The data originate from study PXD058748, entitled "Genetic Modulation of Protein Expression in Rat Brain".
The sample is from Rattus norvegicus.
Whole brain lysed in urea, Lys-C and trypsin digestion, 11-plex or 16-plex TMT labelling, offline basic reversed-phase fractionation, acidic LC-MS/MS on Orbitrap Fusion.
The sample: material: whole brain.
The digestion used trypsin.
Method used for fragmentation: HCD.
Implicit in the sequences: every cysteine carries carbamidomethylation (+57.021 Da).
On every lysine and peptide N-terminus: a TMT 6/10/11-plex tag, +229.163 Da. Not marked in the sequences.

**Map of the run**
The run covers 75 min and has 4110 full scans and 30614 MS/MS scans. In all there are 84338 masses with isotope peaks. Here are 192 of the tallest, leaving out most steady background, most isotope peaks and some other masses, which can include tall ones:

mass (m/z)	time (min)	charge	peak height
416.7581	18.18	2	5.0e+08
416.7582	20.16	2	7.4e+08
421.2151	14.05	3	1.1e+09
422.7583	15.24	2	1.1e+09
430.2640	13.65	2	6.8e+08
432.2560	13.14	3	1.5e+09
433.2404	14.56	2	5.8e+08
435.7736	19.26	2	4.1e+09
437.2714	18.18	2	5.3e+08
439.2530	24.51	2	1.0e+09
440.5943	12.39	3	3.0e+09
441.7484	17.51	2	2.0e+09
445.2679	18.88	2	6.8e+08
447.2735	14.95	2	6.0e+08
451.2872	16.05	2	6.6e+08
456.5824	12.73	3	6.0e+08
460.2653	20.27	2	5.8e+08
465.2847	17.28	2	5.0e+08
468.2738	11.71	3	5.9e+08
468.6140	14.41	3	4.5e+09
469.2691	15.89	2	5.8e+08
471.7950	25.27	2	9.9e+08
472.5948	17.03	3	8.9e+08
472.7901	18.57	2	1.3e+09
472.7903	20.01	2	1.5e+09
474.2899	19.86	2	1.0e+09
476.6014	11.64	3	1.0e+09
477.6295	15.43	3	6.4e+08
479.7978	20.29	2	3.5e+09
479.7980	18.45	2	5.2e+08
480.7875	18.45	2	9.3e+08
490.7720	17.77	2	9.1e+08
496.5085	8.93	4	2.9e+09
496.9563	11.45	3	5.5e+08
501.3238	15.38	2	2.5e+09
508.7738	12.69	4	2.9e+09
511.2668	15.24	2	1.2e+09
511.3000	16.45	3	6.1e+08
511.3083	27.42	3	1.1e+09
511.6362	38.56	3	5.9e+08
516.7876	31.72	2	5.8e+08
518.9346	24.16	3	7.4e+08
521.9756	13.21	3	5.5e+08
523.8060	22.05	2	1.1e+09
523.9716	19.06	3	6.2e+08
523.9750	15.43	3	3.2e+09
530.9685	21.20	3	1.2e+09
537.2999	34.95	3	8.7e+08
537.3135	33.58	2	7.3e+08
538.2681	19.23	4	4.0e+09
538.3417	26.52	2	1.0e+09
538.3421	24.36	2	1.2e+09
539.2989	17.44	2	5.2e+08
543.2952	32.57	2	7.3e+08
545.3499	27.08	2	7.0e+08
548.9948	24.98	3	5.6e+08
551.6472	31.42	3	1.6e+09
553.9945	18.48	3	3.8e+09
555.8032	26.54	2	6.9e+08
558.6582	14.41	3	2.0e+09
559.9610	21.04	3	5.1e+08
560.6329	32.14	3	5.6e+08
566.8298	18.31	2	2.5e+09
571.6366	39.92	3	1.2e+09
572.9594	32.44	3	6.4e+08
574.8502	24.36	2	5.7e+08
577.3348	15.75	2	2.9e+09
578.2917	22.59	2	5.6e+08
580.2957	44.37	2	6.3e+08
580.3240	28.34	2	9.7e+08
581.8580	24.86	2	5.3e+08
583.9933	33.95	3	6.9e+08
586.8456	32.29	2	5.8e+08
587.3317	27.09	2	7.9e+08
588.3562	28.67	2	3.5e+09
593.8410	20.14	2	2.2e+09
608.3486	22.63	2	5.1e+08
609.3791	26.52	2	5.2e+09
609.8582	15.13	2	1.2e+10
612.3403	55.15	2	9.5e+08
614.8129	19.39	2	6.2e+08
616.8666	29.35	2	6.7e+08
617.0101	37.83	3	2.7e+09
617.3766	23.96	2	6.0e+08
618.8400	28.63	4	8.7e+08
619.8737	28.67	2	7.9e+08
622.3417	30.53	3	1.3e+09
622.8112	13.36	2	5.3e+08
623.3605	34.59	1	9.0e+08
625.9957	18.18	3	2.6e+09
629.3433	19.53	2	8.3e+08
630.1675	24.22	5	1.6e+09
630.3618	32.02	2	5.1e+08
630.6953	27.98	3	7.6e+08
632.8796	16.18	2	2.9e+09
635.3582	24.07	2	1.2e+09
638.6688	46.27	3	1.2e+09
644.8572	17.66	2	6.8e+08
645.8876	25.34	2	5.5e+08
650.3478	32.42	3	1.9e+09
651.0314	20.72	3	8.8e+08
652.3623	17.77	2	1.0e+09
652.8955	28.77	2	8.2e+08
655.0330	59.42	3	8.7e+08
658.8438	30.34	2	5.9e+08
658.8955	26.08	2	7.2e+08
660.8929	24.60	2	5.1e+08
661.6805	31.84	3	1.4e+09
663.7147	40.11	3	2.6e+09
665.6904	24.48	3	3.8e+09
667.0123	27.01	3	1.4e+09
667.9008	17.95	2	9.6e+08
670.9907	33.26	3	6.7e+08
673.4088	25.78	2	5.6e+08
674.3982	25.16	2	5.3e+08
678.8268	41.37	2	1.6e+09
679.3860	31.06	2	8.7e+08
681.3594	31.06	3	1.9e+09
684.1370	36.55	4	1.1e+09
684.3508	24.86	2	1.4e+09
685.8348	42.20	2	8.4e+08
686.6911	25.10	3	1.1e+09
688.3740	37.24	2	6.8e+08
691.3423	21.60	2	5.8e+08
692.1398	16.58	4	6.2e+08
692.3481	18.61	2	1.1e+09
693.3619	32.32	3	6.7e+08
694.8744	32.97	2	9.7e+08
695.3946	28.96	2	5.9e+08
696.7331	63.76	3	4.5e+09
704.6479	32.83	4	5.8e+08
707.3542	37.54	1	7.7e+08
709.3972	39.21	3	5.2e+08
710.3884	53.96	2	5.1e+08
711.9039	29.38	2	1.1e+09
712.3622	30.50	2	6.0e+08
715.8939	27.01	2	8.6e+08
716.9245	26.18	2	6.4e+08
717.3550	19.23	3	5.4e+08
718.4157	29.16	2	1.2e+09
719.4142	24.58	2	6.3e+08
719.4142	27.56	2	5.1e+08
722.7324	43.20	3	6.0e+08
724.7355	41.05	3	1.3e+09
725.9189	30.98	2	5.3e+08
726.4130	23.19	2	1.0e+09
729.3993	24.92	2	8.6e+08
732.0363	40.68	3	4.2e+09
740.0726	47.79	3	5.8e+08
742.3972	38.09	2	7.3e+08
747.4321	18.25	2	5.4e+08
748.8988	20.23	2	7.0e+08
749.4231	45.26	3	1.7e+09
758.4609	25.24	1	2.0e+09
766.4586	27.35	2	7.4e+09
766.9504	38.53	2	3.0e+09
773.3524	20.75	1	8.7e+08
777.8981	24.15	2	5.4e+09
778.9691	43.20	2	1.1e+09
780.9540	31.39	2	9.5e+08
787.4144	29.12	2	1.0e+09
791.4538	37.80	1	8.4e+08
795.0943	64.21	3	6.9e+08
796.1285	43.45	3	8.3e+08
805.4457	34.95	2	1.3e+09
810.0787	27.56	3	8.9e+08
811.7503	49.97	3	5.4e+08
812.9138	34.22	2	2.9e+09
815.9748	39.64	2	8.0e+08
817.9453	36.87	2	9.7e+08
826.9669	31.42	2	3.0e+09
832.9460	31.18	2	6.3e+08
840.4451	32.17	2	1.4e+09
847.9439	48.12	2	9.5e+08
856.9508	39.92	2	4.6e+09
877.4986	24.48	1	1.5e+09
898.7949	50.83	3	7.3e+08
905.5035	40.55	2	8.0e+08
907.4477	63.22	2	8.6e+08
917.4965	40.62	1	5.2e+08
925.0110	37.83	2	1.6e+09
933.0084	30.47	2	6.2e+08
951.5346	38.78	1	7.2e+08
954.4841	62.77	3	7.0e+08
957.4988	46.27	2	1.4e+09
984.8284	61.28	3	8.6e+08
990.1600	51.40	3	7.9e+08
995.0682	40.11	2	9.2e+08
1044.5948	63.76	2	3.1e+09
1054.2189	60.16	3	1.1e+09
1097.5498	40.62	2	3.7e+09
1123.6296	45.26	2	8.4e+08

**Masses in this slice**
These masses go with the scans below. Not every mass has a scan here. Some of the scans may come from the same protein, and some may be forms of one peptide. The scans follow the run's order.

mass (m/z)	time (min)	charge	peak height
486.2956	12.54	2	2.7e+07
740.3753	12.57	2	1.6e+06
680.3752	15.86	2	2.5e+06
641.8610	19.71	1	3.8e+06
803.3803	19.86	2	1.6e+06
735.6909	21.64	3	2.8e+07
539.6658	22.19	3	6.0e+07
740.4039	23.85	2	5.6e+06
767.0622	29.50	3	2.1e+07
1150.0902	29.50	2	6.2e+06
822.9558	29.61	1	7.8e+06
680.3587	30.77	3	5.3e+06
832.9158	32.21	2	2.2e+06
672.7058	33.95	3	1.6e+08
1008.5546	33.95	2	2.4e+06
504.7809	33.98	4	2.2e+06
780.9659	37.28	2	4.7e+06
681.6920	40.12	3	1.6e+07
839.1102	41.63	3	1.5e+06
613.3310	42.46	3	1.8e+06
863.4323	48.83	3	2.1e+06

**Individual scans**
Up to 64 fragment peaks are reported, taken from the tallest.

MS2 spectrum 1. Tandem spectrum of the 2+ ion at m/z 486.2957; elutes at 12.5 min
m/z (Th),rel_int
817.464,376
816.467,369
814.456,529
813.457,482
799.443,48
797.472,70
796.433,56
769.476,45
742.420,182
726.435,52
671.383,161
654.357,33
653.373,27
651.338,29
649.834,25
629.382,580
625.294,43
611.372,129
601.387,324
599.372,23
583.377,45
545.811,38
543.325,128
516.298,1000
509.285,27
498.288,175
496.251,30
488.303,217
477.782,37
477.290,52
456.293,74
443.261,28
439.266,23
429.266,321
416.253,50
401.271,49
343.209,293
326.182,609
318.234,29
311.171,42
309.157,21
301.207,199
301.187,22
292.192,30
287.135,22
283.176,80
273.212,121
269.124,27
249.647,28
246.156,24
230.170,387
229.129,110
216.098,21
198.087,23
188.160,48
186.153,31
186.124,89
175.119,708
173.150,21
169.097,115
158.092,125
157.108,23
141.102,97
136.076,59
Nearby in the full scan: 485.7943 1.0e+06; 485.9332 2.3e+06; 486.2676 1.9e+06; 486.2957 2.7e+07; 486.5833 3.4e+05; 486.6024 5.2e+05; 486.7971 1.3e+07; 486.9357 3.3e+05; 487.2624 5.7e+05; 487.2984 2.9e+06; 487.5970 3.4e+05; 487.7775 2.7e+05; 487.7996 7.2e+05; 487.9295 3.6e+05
Candidate: AQSIPAR
ID confidence: firm
Labelled peaks:
516.298: b3
175.119: y1
326.182: y3-17
629.382: b4
230.170: whole tag
601.387: a4
429.266: b2
343.209: y3
488.303: a3
301.207: b1
498.288: b3-18
671.383: y6
611.372: b4-18
543.325: y5
158.092: y1-17
273.212: a1
169.097: internal PA
229.129: y2-17
141.102: internal PA-28
456.293: y4
797.472: b6
477.290: precursor-18^2+
726.435: b5
401.271: a2
769.476: a6
477.782: precursor-17^2+
654.357: y6-17
653.373: y6-18
246.156: y2
198.087: internal QS-18
439.266: y4-17
157.108: y1-18
216.098: internal QS

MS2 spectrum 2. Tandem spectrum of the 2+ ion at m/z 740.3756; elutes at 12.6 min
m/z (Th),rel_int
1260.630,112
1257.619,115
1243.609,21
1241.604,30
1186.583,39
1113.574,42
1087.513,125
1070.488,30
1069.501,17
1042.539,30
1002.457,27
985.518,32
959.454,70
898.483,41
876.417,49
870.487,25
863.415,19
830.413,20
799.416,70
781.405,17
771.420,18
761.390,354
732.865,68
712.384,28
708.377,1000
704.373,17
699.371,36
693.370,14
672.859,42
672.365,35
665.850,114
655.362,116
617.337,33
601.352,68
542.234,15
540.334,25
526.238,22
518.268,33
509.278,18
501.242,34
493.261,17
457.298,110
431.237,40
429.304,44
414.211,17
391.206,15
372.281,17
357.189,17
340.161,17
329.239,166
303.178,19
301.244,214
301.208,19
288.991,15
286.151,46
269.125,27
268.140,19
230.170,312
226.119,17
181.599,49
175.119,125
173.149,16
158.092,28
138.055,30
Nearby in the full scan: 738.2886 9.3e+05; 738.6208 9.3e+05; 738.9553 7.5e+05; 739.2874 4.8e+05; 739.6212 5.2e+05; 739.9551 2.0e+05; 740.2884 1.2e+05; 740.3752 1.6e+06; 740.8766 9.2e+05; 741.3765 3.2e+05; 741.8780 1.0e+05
Candidate: VQM(+15.99)DGSVSGAQR
ID confidence: firm
Labelled peaks:
708.377: precursor-64^2+
761.390: y8
230.170: whole tag
301.244: a1
329.239: b1
1087.513: y11-64
175.119: y1
655.362: b4-64
457.298: b2
959.454: y10-64
799.416: b6-64
876.417: y9
286.151: y2-17
429.304: a2
1113.574: b10-64
898.483: b7-64
431.237: y4
501.242: y5-17
617.337: y6
518.268: y5
985.518: b8-64
1042.539: b9-64
158.092: y1-17
712.384: b5-64
540.334: b3-64
863.415: b6
303.178: y2
704.373: y7
414.211: y4-17
357.189: y3-17

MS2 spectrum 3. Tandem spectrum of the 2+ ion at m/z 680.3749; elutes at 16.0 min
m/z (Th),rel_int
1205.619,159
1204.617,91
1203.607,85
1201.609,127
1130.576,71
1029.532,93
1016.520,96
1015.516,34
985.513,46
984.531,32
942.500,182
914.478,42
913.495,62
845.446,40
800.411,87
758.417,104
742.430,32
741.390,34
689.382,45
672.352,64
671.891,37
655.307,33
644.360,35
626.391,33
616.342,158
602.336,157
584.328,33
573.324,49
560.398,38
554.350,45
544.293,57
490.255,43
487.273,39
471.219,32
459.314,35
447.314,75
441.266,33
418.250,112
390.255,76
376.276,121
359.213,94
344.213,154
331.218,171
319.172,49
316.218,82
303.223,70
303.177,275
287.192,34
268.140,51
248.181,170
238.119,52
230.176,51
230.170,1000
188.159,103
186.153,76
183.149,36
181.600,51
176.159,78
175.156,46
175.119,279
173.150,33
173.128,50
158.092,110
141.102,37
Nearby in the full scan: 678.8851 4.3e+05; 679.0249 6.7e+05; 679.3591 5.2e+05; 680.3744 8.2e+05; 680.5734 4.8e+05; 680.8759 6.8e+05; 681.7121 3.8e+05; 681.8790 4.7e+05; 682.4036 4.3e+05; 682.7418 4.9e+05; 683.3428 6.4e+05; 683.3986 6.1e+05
Candidate: TSPSPASGASLR
ID confidence: firm
Labelled peaks:
230.170: whole tag
175.119: y1
942.500: y10
331.218: b1
602.336: b4
418.250: b2
158.092: y1-17
758.417: y8
1029.532: y11
390.255: a2
303.223: a1
985.513: b9
914.478: b8
845.446: y9
741.390: y8-17
584.328: b4-18
471.219: internal PASGAS

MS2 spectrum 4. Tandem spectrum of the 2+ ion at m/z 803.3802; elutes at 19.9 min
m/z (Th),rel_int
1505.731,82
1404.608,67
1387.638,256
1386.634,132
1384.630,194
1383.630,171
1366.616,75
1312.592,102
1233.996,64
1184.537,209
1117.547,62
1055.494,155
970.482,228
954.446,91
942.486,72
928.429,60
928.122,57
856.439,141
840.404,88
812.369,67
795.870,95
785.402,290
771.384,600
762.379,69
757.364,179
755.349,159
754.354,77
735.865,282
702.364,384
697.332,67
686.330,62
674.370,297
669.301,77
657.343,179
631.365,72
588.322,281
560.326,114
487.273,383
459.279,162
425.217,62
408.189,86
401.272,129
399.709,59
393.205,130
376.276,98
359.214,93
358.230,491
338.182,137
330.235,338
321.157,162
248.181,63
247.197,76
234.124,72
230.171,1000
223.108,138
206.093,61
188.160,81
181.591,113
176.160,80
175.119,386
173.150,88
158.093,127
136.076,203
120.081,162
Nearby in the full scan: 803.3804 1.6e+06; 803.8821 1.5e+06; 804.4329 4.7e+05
Candidate: QETNM(+15.99)ANFSYR
ID confidence: firm
Labelled peaks:
230.171: whole tag
771.384: precursor-64^2+
358.230: b1
175.119: y1
702.364: b4
487.273: b2
330.235: a1
674.370: a4
785.402: b5-64
588.322: b3
970.482: b7-64
1184.537: y10-64
136.076: imm. Y
757.364: y6
459.279: a2
321.157: y2-17
120.081: imm. F
1055.494: y9-64
856.439: b6-64
338.182: y2
158.093: y1-17
560.326: a3
954.446: y8-64
840.404: y7-64
408.189: y3-17
669.301: y5-17
1117.547: b8-64
686.330: y5
425.217: y3

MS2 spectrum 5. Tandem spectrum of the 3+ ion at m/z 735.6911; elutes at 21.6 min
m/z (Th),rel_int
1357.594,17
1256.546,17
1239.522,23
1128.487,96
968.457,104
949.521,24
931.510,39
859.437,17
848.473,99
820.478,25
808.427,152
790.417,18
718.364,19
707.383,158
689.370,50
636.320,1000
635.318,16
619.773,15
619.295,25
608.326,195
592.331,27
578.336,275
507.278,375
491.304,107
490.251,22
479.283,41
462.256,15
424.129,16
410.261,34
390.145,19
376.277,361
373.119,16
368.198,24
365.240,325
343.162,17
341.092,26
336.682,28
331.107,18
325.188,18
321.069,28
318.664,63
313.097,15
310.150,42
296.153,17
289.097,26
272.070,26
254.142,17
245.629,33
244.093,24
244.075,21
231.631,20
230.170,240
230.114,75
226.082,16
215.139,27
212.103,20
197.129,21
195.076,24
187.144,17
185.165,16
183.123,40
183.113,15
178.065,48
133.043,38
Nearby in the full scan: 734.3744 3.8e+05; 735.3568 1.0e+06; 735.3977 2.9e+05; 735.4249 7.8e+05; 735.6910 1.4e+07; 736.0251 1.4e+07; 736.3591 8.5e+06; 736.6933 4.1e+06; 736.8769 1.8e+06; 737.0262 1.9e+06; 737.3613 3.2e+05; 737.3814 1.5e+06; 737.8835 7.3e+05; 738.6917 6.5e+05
Candidate: YNEVLTQCCTESDK
ID confidence: firm
Labelled peaks:
636.320: b3
507.278: b2
376.277: y1
365.240: a1
578.336: y3
230.170: whole tag
608.326: a3
707.383: y4
808.427: y5
491.304: y2
968.457: y6
848.473: b5
1128.487: y7
230.114: internal TQ
689.370: y4-18
479.283: a2
931.510: b6-18
133.043: imm. C(cam)
321.069: internal CC
215.139: internal LT
289.097: internal QC
619.295: b3-17
820.478: a5
949.521: b6
244.093: internal NE
1239.522: y8-17
490.251: b2-17
197.129: internal LT-18
212.103: internal TQ-18
390.145: internal TQC
718.364: b4-17
790.417: y5-18
1256.546: y8
1357.594: y9
187.144: internal LT-28
343.162: internal NEV
226.082: internal NE-18
619.773: y8-18^2+

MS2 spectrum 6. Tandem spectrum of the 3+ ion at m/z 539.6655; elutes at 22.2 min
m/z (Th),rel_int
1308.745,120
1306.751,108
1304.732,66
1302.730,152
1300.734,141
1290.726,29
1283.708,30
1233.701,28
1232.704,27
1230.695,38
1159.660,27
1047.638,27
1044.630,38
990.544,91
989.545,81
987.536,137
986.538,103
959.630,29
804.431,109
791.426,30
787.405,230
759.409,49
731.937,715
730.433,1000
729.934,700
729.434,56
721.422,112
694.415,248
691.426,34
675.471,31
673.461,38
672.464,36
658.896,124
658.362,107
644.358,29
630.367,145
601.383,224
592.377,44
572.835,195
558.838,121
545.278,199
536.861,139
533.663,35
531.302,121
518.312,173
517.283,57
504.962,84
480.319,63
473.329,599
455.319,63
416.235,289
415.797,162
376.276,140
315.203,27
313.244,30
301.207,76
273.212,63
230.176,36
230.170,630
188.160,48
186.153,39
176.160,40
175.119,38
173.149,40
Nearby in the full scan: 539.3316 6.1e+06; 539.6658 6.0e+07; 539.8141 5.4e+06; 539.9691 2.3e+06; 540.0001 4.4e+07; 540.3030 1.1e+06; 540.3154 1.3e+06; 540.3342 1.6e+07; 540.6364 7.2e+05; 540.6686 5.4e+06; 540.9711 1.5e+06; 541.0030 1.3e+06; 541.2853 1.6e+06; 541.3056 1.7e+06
Candidate: ADELEKPK
ID confidence: firm
Labelled peaks:
230.170: whole tag
473.329: y2
416.235: b2
787.405: b5
601.383: y6^2+
545.278: b3
572.835: b6^2+
415.797: y3^2+
630.367: a4
376.276: y1
536.861: y5^2+
658.896: y7^2+
658.362: b4
301.207: b1
455.319: y2-18
273.212: a1
480.319: y4^2+
517.283: a3
729.434: internal ELEK
759.409: a5
592.377: y6-18^2+
533.663: precursor-18^3+
959.630: y4

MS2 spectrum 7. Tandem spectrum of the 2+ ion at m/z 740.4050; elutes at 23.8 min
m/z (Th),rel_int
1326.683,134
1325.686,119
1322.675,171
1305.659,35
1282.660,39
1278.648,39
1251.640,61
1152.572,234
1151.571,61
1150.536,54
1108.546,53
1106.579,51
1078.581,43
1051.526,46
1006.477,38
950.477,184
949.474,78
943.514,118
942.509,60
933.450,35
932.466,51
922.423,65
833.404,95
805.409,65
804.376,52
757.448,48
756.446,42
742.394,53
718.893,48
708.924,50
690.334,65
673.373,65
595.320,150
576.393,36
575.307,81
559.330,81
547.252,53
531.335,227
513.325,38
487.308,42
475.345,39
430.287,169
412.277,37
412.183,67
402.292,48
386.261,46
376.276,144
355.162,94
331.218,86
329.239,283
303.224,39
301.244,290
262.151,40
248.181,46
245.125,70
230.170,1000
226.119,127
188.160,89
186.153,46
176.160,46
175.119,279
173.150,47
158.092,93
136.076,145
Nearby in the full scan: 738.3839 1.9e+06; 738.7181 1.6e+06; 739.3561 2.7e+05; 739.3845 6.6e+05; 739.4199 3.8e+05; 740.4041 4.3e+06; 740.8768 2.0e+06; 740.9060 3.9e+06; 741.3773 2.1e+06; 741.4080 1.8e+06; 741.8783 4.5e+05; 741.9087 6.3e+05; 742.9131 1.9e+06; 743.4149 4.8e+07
Candidate: VTTPQEGYISR
ID confidence: firm
Labelled peaks:
230.170: whole tag
301.244: a1
329.239: b1
175.119: y1
531.335: b3
430.287: b2
595.320: y5
136.076: imm. Y
355.162: internal PQE
158.092: y1-17
949.474: y8
245.125: y2-17
412.183: internal PQEG
1151.571: y10
942.509: b7
402.292: a2
756.446: b5
262.151: y2
513.325: b3-18
412.277: b2-18

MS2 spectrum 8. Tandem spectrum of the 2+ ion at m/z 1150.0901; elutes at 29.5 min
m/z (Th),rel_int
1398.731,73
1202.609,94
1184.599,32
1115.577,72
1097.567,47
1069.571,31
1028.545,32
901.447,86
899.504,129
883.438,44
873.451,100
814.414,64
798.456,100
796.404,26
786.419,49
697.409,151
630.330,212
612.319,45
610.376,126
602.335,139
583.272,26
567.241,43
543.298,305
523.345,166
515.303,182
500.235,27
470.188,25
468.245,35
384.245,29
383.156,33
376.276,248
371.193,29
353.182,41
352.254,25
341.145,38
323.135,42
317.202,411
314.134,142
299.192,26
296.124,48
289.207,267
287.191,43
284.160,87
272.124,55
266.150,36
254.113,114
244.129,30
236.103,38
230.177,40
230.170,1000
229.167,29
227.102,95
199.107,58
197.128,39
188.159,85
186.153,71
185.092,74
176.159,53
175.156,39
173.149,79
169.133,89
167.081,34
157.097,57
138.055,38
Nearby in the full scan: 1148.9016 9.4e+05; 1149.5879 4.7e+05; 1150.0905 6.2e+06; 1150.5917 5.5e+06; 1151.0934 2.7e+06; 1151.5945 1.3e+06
Candidate: SPESPSSPVSSETTSSFK
ID confidence: firm
Labelled peaks:
230.170: whole tag
317.202: b1
543.298: b3
289.207: a1
376.276: y1
630.330: b4
515.303: a3
523.345: y2
697.409: y4
314.134: internal PES
602.335: a4
899.504: y6
610.376: y3
254.113: internal SPS-18
798.456: y5
873.451: a7
227.102: internal PE
1202.609: y9
169.133: internal PV-28
284.160: internal SPV
901.447: b7
185.092: internal SP
1398.731: y11
1115.577: y8
814.414: b6
199.107: internal PE-28
157.097: internal SP-28
272.124: internal SPS
786.419: a6
296.124: internal PES-18
1097.567: b9
612.319: b4-18
883.438: b7-18
197.128: internal PV
266.150: internal SPV-18
468.245: internal PSSPV
167.081: internal SP-18
1028.545: y7
1184.599: b10
1069.571: a9
371.193: internal SSPV
500.235: internal PVSSE
796.404: b6-18

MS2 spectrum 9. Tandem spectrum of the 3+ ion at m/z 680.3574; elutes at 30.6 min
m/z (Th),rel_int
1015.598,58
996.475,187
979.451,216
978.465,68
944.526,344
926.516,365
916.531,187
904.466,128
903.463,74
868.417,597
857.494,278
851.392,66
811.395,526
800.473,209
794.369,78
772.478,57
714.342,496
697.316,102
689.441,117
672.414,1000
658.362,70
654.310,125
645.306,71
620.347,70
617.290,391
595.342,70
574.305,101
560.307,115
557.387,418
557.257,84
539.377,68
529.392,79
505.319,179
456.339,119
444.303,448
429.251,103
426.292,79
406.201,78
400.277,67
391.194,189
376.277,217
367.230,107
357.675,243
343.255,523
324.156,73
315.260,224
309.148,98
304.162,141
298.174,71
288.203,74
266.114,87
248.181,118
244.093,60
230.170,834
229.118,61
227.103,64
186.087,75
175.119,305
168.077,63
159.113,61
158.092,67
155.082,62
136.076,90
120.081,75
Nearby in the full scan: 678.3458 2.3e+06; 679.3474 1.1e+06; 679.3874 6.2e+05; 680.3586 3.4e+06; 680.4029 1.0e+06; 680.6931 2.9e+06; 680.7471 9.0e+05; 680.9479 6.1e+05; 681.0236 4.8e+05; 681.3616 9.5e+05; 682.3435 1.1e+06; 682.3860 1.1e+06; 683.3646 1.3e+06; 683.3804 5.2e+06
Candidate: LTLDQGSVQGPPPESER
ID confidence: firm
Labelled peaks:
672.414: b4
230.170: whole tag
868.417: y8
811.395: y7
343.255: b1
714.342: y6
444.303: b2
557.387: b3
617.290: y5
926.516: b7-18
944.526: b7
175.119: y1
857.494: b6
357.675: y6^2+
315.260: a1
979.451: y9-17
800.473: b5
391.194: y3
916.531: a7
996.475: y9
304.162: y2
697.316: y6-17
309.148: y5^2+
529.392: a3
426.292: b2-18
406.201: y7^2+
794.369: y7-17
186.087: internal QG
324.156: internal PPE
978.465: y9-18
539.377: b3-18
158.092: y1-17
851.392: y8-17
227.103: internal PE
155.082: internal GP
229.118: internal LD
244.093: internal DQ
772.478: a5

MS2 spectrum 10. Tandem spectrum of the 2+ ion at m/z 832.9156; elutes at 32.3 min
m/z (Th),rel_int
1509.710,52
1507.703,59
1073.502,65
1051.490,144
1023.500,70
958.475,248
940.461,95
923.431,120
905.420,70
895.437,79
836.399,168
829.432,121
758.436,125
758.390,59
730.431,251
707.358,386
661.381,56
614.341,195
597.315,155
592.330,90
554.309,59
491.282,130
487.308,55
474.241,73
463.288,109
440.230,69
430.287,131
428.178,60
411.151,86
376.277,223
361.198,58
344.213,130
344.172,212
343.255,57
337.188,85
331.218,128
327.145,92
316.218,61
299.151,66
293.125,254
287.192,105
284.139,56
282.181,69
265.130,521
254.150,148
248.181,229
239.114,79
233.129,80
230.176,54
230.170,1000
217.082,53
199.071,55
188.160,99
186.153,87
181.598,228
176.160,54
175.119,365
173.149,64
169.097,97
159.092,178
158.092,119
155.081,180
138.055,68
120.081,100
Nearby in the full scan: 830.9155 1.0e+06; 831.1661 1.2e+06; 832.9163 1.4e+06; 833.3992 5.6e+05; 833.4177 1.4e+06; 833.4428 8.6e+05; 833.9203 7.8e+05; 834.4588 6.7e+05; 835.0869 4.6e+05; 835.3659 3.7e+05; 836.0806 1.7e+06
Candidate: GGFTDESQPGVWR
ID confidence: firm
Labelled peaks:
230.170: whole tag
707.358: b5
175.119: y1
958.475: y8
344.172: y2-17
614.341: y5
159.092: imm. W
836.399: b6
597.315: y5-17
254.150: internal PGV
1051.490: b8
344.213: b2
491.282: b3
829.432: y7
923.431: b7
158.092: y1-17
463.288: a3
287.192: b1
120.081: imm. F
940.461: y8-18
592.330: b4
895.437: a7
1023.500: a8
905.420: b7-18
440.230: internal PGVW
1073.502: y9
316.218: a2
361.198: y2

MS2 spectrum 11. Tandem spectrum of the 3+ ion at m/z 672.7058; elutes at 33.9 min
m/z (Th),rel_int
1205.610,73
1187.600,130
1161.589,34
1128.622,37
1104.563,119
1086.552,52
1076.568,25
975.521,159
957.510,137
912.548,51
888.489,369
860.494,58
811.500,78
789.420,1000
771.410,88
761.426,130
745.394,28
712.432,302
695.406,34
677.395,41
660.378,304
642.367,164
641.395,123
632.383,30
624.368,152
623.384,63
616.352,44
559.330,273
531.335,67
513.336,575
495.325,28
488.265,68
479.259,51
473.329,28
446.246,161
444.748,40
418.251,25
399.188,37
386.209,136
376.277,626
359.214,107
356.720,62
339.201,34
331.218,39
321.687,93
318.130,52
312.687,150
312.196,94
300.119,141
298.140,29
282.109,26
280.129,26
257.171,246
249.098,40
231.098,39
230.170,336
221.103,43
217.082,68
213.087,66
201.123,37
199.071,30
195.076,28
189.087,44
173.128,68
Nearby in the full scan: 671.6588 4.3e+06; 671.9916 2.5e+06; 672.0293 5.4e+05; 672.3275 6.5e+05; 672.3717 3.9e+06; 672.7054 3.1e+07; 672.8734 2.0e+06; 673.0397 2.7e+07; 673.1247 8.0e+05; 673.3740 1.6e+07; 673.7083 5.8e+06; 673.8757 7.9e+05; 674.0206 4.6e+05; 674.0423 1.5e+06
Candidate: ESLTEVSETVAQHK
ID confidence: firm
Labelled peaks:
789.420: b5
376.277: y1
513.336: y2
888.489: b6
230.170: whole tag
660.378: b4
712.432: y4
559.330: b3
257.171: y2^2+
642.367: b4-18
446.246: b2
975.521: b7
624.368: y3-17
312.687: y3-17^2+
300.119: internal SET-18
957.510: b7-18
761.426: a5
1187.600: b9-18
641.395: y3
1104.563: b8
359.214: b1
771.410: b5-18
811.500: y5
1205.610: b9
173.128: internal SL-28
217.082: internal SE
531.335: a3
213.087: internal TE-18
623.384: y3-18
356.720: y4^2+
860.494: a6
1086.552: b8-18
318.130: internal SET
912.548: y6
189.087: internal SE-28
231.098: internal TE
331.218: a1
1128.622: y8
201.123: internal SL
695.406: y4-17
199.071: internal SE-18
632.383: a4
495.325: y2-18
1076.568: a8
418.251: a2

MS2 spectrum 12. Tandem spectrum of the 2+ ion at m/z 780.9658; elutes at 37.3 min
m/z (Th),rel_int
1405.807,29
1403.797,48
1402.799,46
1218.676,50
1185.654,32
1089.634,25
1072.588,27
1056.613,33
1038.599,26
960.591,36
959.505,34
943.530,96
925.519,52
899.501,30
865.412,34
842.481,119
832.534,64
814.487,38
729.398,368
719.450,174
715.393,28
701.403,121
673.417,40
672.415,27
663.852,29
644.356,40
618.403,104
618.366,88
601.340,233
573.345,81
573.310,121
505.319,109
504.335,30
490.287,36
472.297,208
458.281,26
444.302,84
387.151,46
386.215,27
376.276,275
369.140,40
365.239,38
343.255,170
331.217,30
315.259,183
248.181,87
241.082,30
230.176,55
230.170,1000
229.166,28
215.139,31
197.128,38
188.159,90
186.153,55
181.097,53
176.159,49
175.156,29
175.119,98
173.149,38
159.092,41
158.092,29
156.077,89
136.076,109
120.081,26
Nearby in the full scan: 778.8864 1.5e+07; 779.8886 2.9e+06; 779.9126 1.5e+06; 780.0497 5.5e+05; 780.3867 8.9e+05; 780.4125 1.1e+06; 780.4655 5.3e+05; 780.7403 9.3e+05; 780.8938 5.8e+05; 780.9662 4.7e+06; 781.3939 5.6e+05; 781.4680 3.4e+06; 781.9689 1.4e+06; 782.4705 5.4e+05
Candidate: IEEQITLEK
ID confidence: tentative
Not ruled out: IEEQLTLEK (tentative)
Labelled peaks under the best match:
230.170: whole tag
729.398: b4
376.276: y1
601.340: b3
472.297: b2
315.259: a1
719.450: y4
343.255: b1
701.403: a4
842.481: b5
505.319: y2
618.403: y3
943.530: b6
444.302: a2
573.345: a3
832.534: y5
925.519: b6-18
1218.676: y8
387.151: internal EEQ
369.140: internal EEQ-18
814.487: a5
197.128: internal IT-18
960.591: y6
1056.613: b7
1185.654: b8
215.139: internal IT
1038.599: b7-18
1089.634: y7

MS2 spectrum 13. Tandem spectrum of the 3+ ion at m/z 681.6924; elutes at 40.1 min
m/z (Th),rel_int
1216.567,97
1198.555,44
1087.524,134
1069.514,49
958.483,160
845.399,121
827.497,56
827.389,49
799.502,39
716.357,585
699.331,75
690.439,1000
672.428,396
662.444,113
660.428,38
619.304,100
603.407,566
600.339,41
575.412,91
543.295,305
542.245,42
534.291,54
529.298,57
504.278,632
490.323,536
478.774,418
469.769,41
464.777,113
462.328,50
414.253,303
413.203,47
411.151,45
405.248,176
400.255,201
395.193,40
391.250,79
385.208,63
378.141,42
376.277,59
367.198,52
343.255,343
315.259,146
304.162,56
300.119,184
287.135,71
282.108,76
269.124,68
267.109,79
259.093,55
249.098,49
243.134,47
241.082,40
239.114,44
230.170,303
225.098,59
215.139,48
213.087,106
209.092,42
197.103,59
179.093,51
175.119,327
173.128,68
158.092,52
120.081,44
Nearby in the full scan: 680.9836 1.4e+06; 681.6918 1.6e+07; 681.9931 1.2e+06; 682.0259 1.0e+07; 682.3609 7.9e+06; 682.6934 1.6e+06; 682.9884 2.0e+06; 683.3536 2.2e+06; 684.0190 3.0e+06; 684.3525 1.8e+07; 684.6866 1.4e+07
Candidate: IFLSHEELEPDSIER
ID confidence: firm
Labelled peaks:
690.439: b4
504.278: y4
716.357: y6
603.407: b3
490.323: b2
478.774: b6^2+
672.428: b4-18
343.255: b1
175.119: y1
543.295: b7^2+
414.253: b5^2+
230.170: whole tag
300.119: internal PDS
405.248: b5-18^2+
958.483: y8
315.259: a1
1087.524: y9
845.399: y7
662.444: a4
213.087: internal PD
619.304: y5
1216.567: y10
575.412: a3
267.109: internal HE
282.108: internal PDS-18
699.331: y6-17
287.135: y2-17
225.098: internal SH
197.103: internal SH-28
304.162: y2
827.497: b5
259.093: internal EE
534.291: b7-18^2+
158.092: y1-17
462.328: a2
249.098: internal HE-18
1069.514: y9-18
827.389: y7-18
215.139: internal EL-28
243.134: internal EL
413.203: internal PDSI
1198.555: y10-18
239.114: internal HE-28
120.081: imm. F
542.245: internal PDSIE
469.769: b6-18^2+
241.082: internal EE-18
799.502: a5

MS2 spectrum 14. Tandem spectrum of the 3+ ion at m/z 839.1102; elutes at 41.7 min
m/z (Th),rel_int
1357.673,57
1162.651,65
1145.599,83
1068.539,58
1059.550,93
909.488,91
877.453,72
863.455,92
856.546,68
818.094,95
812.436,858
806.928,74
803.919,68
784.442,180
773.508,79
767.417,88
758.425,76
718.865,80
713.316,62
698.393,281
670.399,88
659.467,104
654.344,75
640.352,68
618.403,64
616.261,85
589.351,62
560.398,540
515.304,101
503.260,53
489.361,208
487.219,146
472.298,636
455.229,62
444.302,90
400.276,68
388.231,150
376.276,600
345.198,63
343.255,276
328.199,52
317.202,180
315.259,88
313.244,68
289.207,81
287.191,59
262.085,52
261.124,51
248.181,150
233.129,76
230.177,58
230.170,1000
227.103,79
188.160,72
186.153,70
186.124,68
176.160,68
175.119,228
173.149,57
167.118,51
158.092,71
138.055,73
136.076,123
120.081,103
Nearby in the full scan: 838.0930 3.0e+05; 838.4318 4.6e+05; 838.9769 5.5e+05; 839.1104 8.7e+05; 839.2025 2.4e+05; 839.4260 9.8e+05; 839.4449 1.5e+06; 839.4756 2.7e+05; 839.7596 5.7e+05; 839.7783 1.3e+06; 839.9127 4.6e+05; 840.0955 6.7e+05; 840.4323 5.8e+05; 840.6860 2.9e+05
Candidate: LEPENPPPYEEAM(+15.99)NVALK
ID confidence: firm
Labelled peaks:
230.170: whole tag
812.436: b5
472.298: b2
376.276: y1
560.398: y3
698.393: b4
343.255: b1
489.361: y2
784.442: a5
487.219: internal PPYE
136.076: imm. Y
659.467: y4
909.488: b6
444.302: a2
315.259: a1
670.399: a4
616.261: internal PPYEE
227.103: internal EP
773.508: y5
233.129: internal PY-28
856.546: y6-64
803.919: y12^2+
455.229: internal PPPY
713.316: internal PPPYEE
262.085: internal M(+15.99)N
261.124: internal PY

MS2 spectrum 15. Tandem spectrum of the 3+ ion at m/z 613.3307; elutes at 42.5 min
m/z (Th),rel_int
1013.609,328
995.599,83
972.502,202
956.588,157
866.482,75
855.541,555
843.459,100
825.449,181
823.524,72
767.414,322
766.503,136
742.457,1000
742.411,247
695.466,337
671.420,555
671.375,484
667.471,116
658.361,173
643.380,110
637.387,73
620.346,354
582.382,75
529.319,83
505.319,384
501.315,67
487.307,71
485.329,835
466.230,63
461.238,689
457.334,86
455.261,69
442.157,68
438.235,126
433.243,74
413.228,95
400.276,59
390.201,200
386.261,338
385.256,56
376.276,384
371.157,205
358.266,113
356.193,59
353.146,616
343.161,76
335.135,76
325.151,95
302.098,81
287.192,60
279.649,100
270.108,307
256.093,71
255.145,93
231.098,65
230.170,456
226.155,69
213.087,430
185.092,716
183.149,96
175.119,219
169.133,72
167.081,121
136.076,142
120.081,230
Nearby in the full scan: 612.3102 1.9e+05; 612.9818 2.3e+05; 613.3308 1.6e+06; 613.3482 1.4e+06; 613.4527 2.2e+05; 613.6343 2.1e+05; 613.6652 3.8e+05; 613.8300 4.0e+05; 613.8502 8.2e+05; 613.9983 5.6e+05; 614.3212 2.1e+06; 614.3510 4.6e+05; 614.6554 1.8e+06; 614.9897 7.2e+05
Candidate: CAPLATEVFDEK
ID confidence: firm
Labelled peaks:
461.238: b2
671.375: b4
230.170: whole tag
505.319: y2
376.276: y1
620.346: y3
767.414: y4
742.411: b5
120.081: imm. F
972.502: b7
390.201: b1
825.449: b6-18
358.266: y1-18
643.380: a4
843.459: b6
866.482: y5
433.243: a2
487.307: y2-18

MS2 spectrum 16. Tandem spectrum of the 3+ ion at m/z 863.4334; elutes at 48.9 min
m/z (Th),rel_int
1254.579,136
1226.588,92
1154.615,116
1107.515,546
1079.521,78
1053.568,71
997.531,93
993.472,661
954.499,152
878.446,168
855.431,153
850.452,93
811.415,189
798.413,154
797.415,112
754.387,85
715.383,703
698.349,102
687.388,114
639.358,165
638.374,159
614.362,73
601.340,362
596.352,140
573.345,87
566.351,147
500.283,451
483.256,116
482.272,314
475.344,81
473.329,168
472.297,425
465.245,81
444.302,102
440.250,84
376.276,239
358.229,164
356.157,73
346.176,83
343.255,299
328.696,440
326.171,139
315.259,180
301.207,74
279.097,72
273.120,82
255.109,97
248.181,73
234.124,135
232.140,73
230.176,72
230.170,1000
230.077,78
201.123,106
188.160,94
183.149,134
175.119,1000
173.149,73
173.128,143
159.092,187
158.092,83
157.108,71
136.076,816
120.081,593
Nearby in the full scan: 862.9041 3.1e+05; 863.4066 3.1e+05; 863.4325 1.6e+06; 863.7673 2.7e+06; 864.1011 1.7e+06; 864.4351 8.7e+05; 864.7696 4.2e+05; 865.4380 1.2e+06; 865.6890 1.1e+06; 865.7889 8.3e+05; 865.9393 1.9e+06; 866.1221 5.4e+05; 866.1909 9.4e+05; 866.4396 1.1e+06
Candidate: LEENYDNFYTVVTDRPLDR
ID confidence: firm
Labelled peaks:
230.170: whole tag
175.119: y1
136.076: imm. Y
715.383: b4
993.472: b6
120.081: imm. F
1107.515: b7
500.283: y4
328.696: y5^2+
472.297: b2
601.340: b3
482.272: y4-18
343.255: b1
315.259: a1
878.446: b5
639.358: y5-17
638.374: y5-18
798.413: y13^2+
855.431: y7-17
954.499: y8-17
173.128: internal TV-28
326.171: internal PLD
1254.579: b8
1154.615: y10-17
483.256: y4-17
687.388: a4
201.123: internal TV
444.302: a2
850.452: a5
1226.588: a8
573.345: a3
754.387: y6-17
158.092: y1-17
273.120: y2-17
1079.521: a7
230.077: internal DN
279.097: internal YD
1053.568: y9-17
157.108: y1-18

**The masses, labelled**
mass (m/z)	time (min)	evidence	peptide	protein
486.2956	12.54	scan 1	AQSIPAR	Cfdp1
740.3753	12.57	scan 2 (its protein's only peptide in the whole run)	VQM(+15.99)DGSVSGAQR	Ppfia1 (rests on one peptide)
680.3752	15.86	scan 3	TSPSPASGASLR	Mlip
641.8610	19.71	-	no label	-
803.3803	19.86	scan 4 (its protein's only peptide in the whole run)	QETNM(+15.99)ANFSYR	Raph1 (rests on one peptide)
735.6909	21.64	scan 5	YNEVLTQCCTESDK	Alb
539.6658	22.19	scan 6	ADELEKPK	Cfdp1
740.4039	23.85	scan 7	VTTPQEGYISR	Mon2
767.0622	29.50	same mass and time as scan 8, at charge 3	SPESPSSPVSSETTSSFK	Akap12
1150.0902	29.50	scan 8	SPESPSSPVSSETTSSFK	Akap12
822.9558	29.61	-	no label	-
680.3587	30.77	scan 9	LTLDQGSVQGPPPESER	Tubgcp2
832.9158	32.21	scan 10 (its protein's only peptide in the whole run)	GGFTDESQPGVWR	Peli2 (rests on one peptide)
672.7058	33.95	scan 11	ESLTEVSETVAQHK	Rtn4
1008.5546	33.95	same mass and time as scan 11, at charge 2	ESLTEVSETVAQHK	Rtn4
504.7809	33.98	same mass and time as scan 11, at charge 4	ESLTEVSETVAQHK	Rtn4
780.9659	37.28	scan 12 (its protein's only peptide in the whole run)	IEEQITLEK (I or L uncertain)	Serpinb1a (rests on one peptide)
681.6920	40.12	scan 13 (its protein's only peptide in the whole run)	IFLSHEELEPDSIER	Abcc1 (rests on one peptide)
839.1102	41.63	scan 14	LEPENPPPYEEAM(+15.99)NVALK	Rtn4
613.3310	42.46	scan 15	CAPLATEVFDEK	Akap12
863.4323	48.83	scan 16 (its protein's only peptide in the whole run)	LEENYDNFYTVVTDRPLDR	Pcdh17 (rests on one peptide)

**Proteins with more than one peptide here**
- Scans 1 and 6: 2 peptides of Craniofacial development protein 1 (Cfdp1, Q75UQ2). These scans cover residues 55-61 and 147-154 of its 295 residues.
- Scans 8 and 15: 2 peptides of A-kinase anchor protein 12 (Akap12, Q5QD51). These scans cover residues 268-285 and 375-386 of its 1687 residues.
- Scans 11 and 14: 2 peptides of Reticulon-4 (Rtn4, Q9JK11). These scans cover residues 629-646 and 746-759 of its 1163 residues.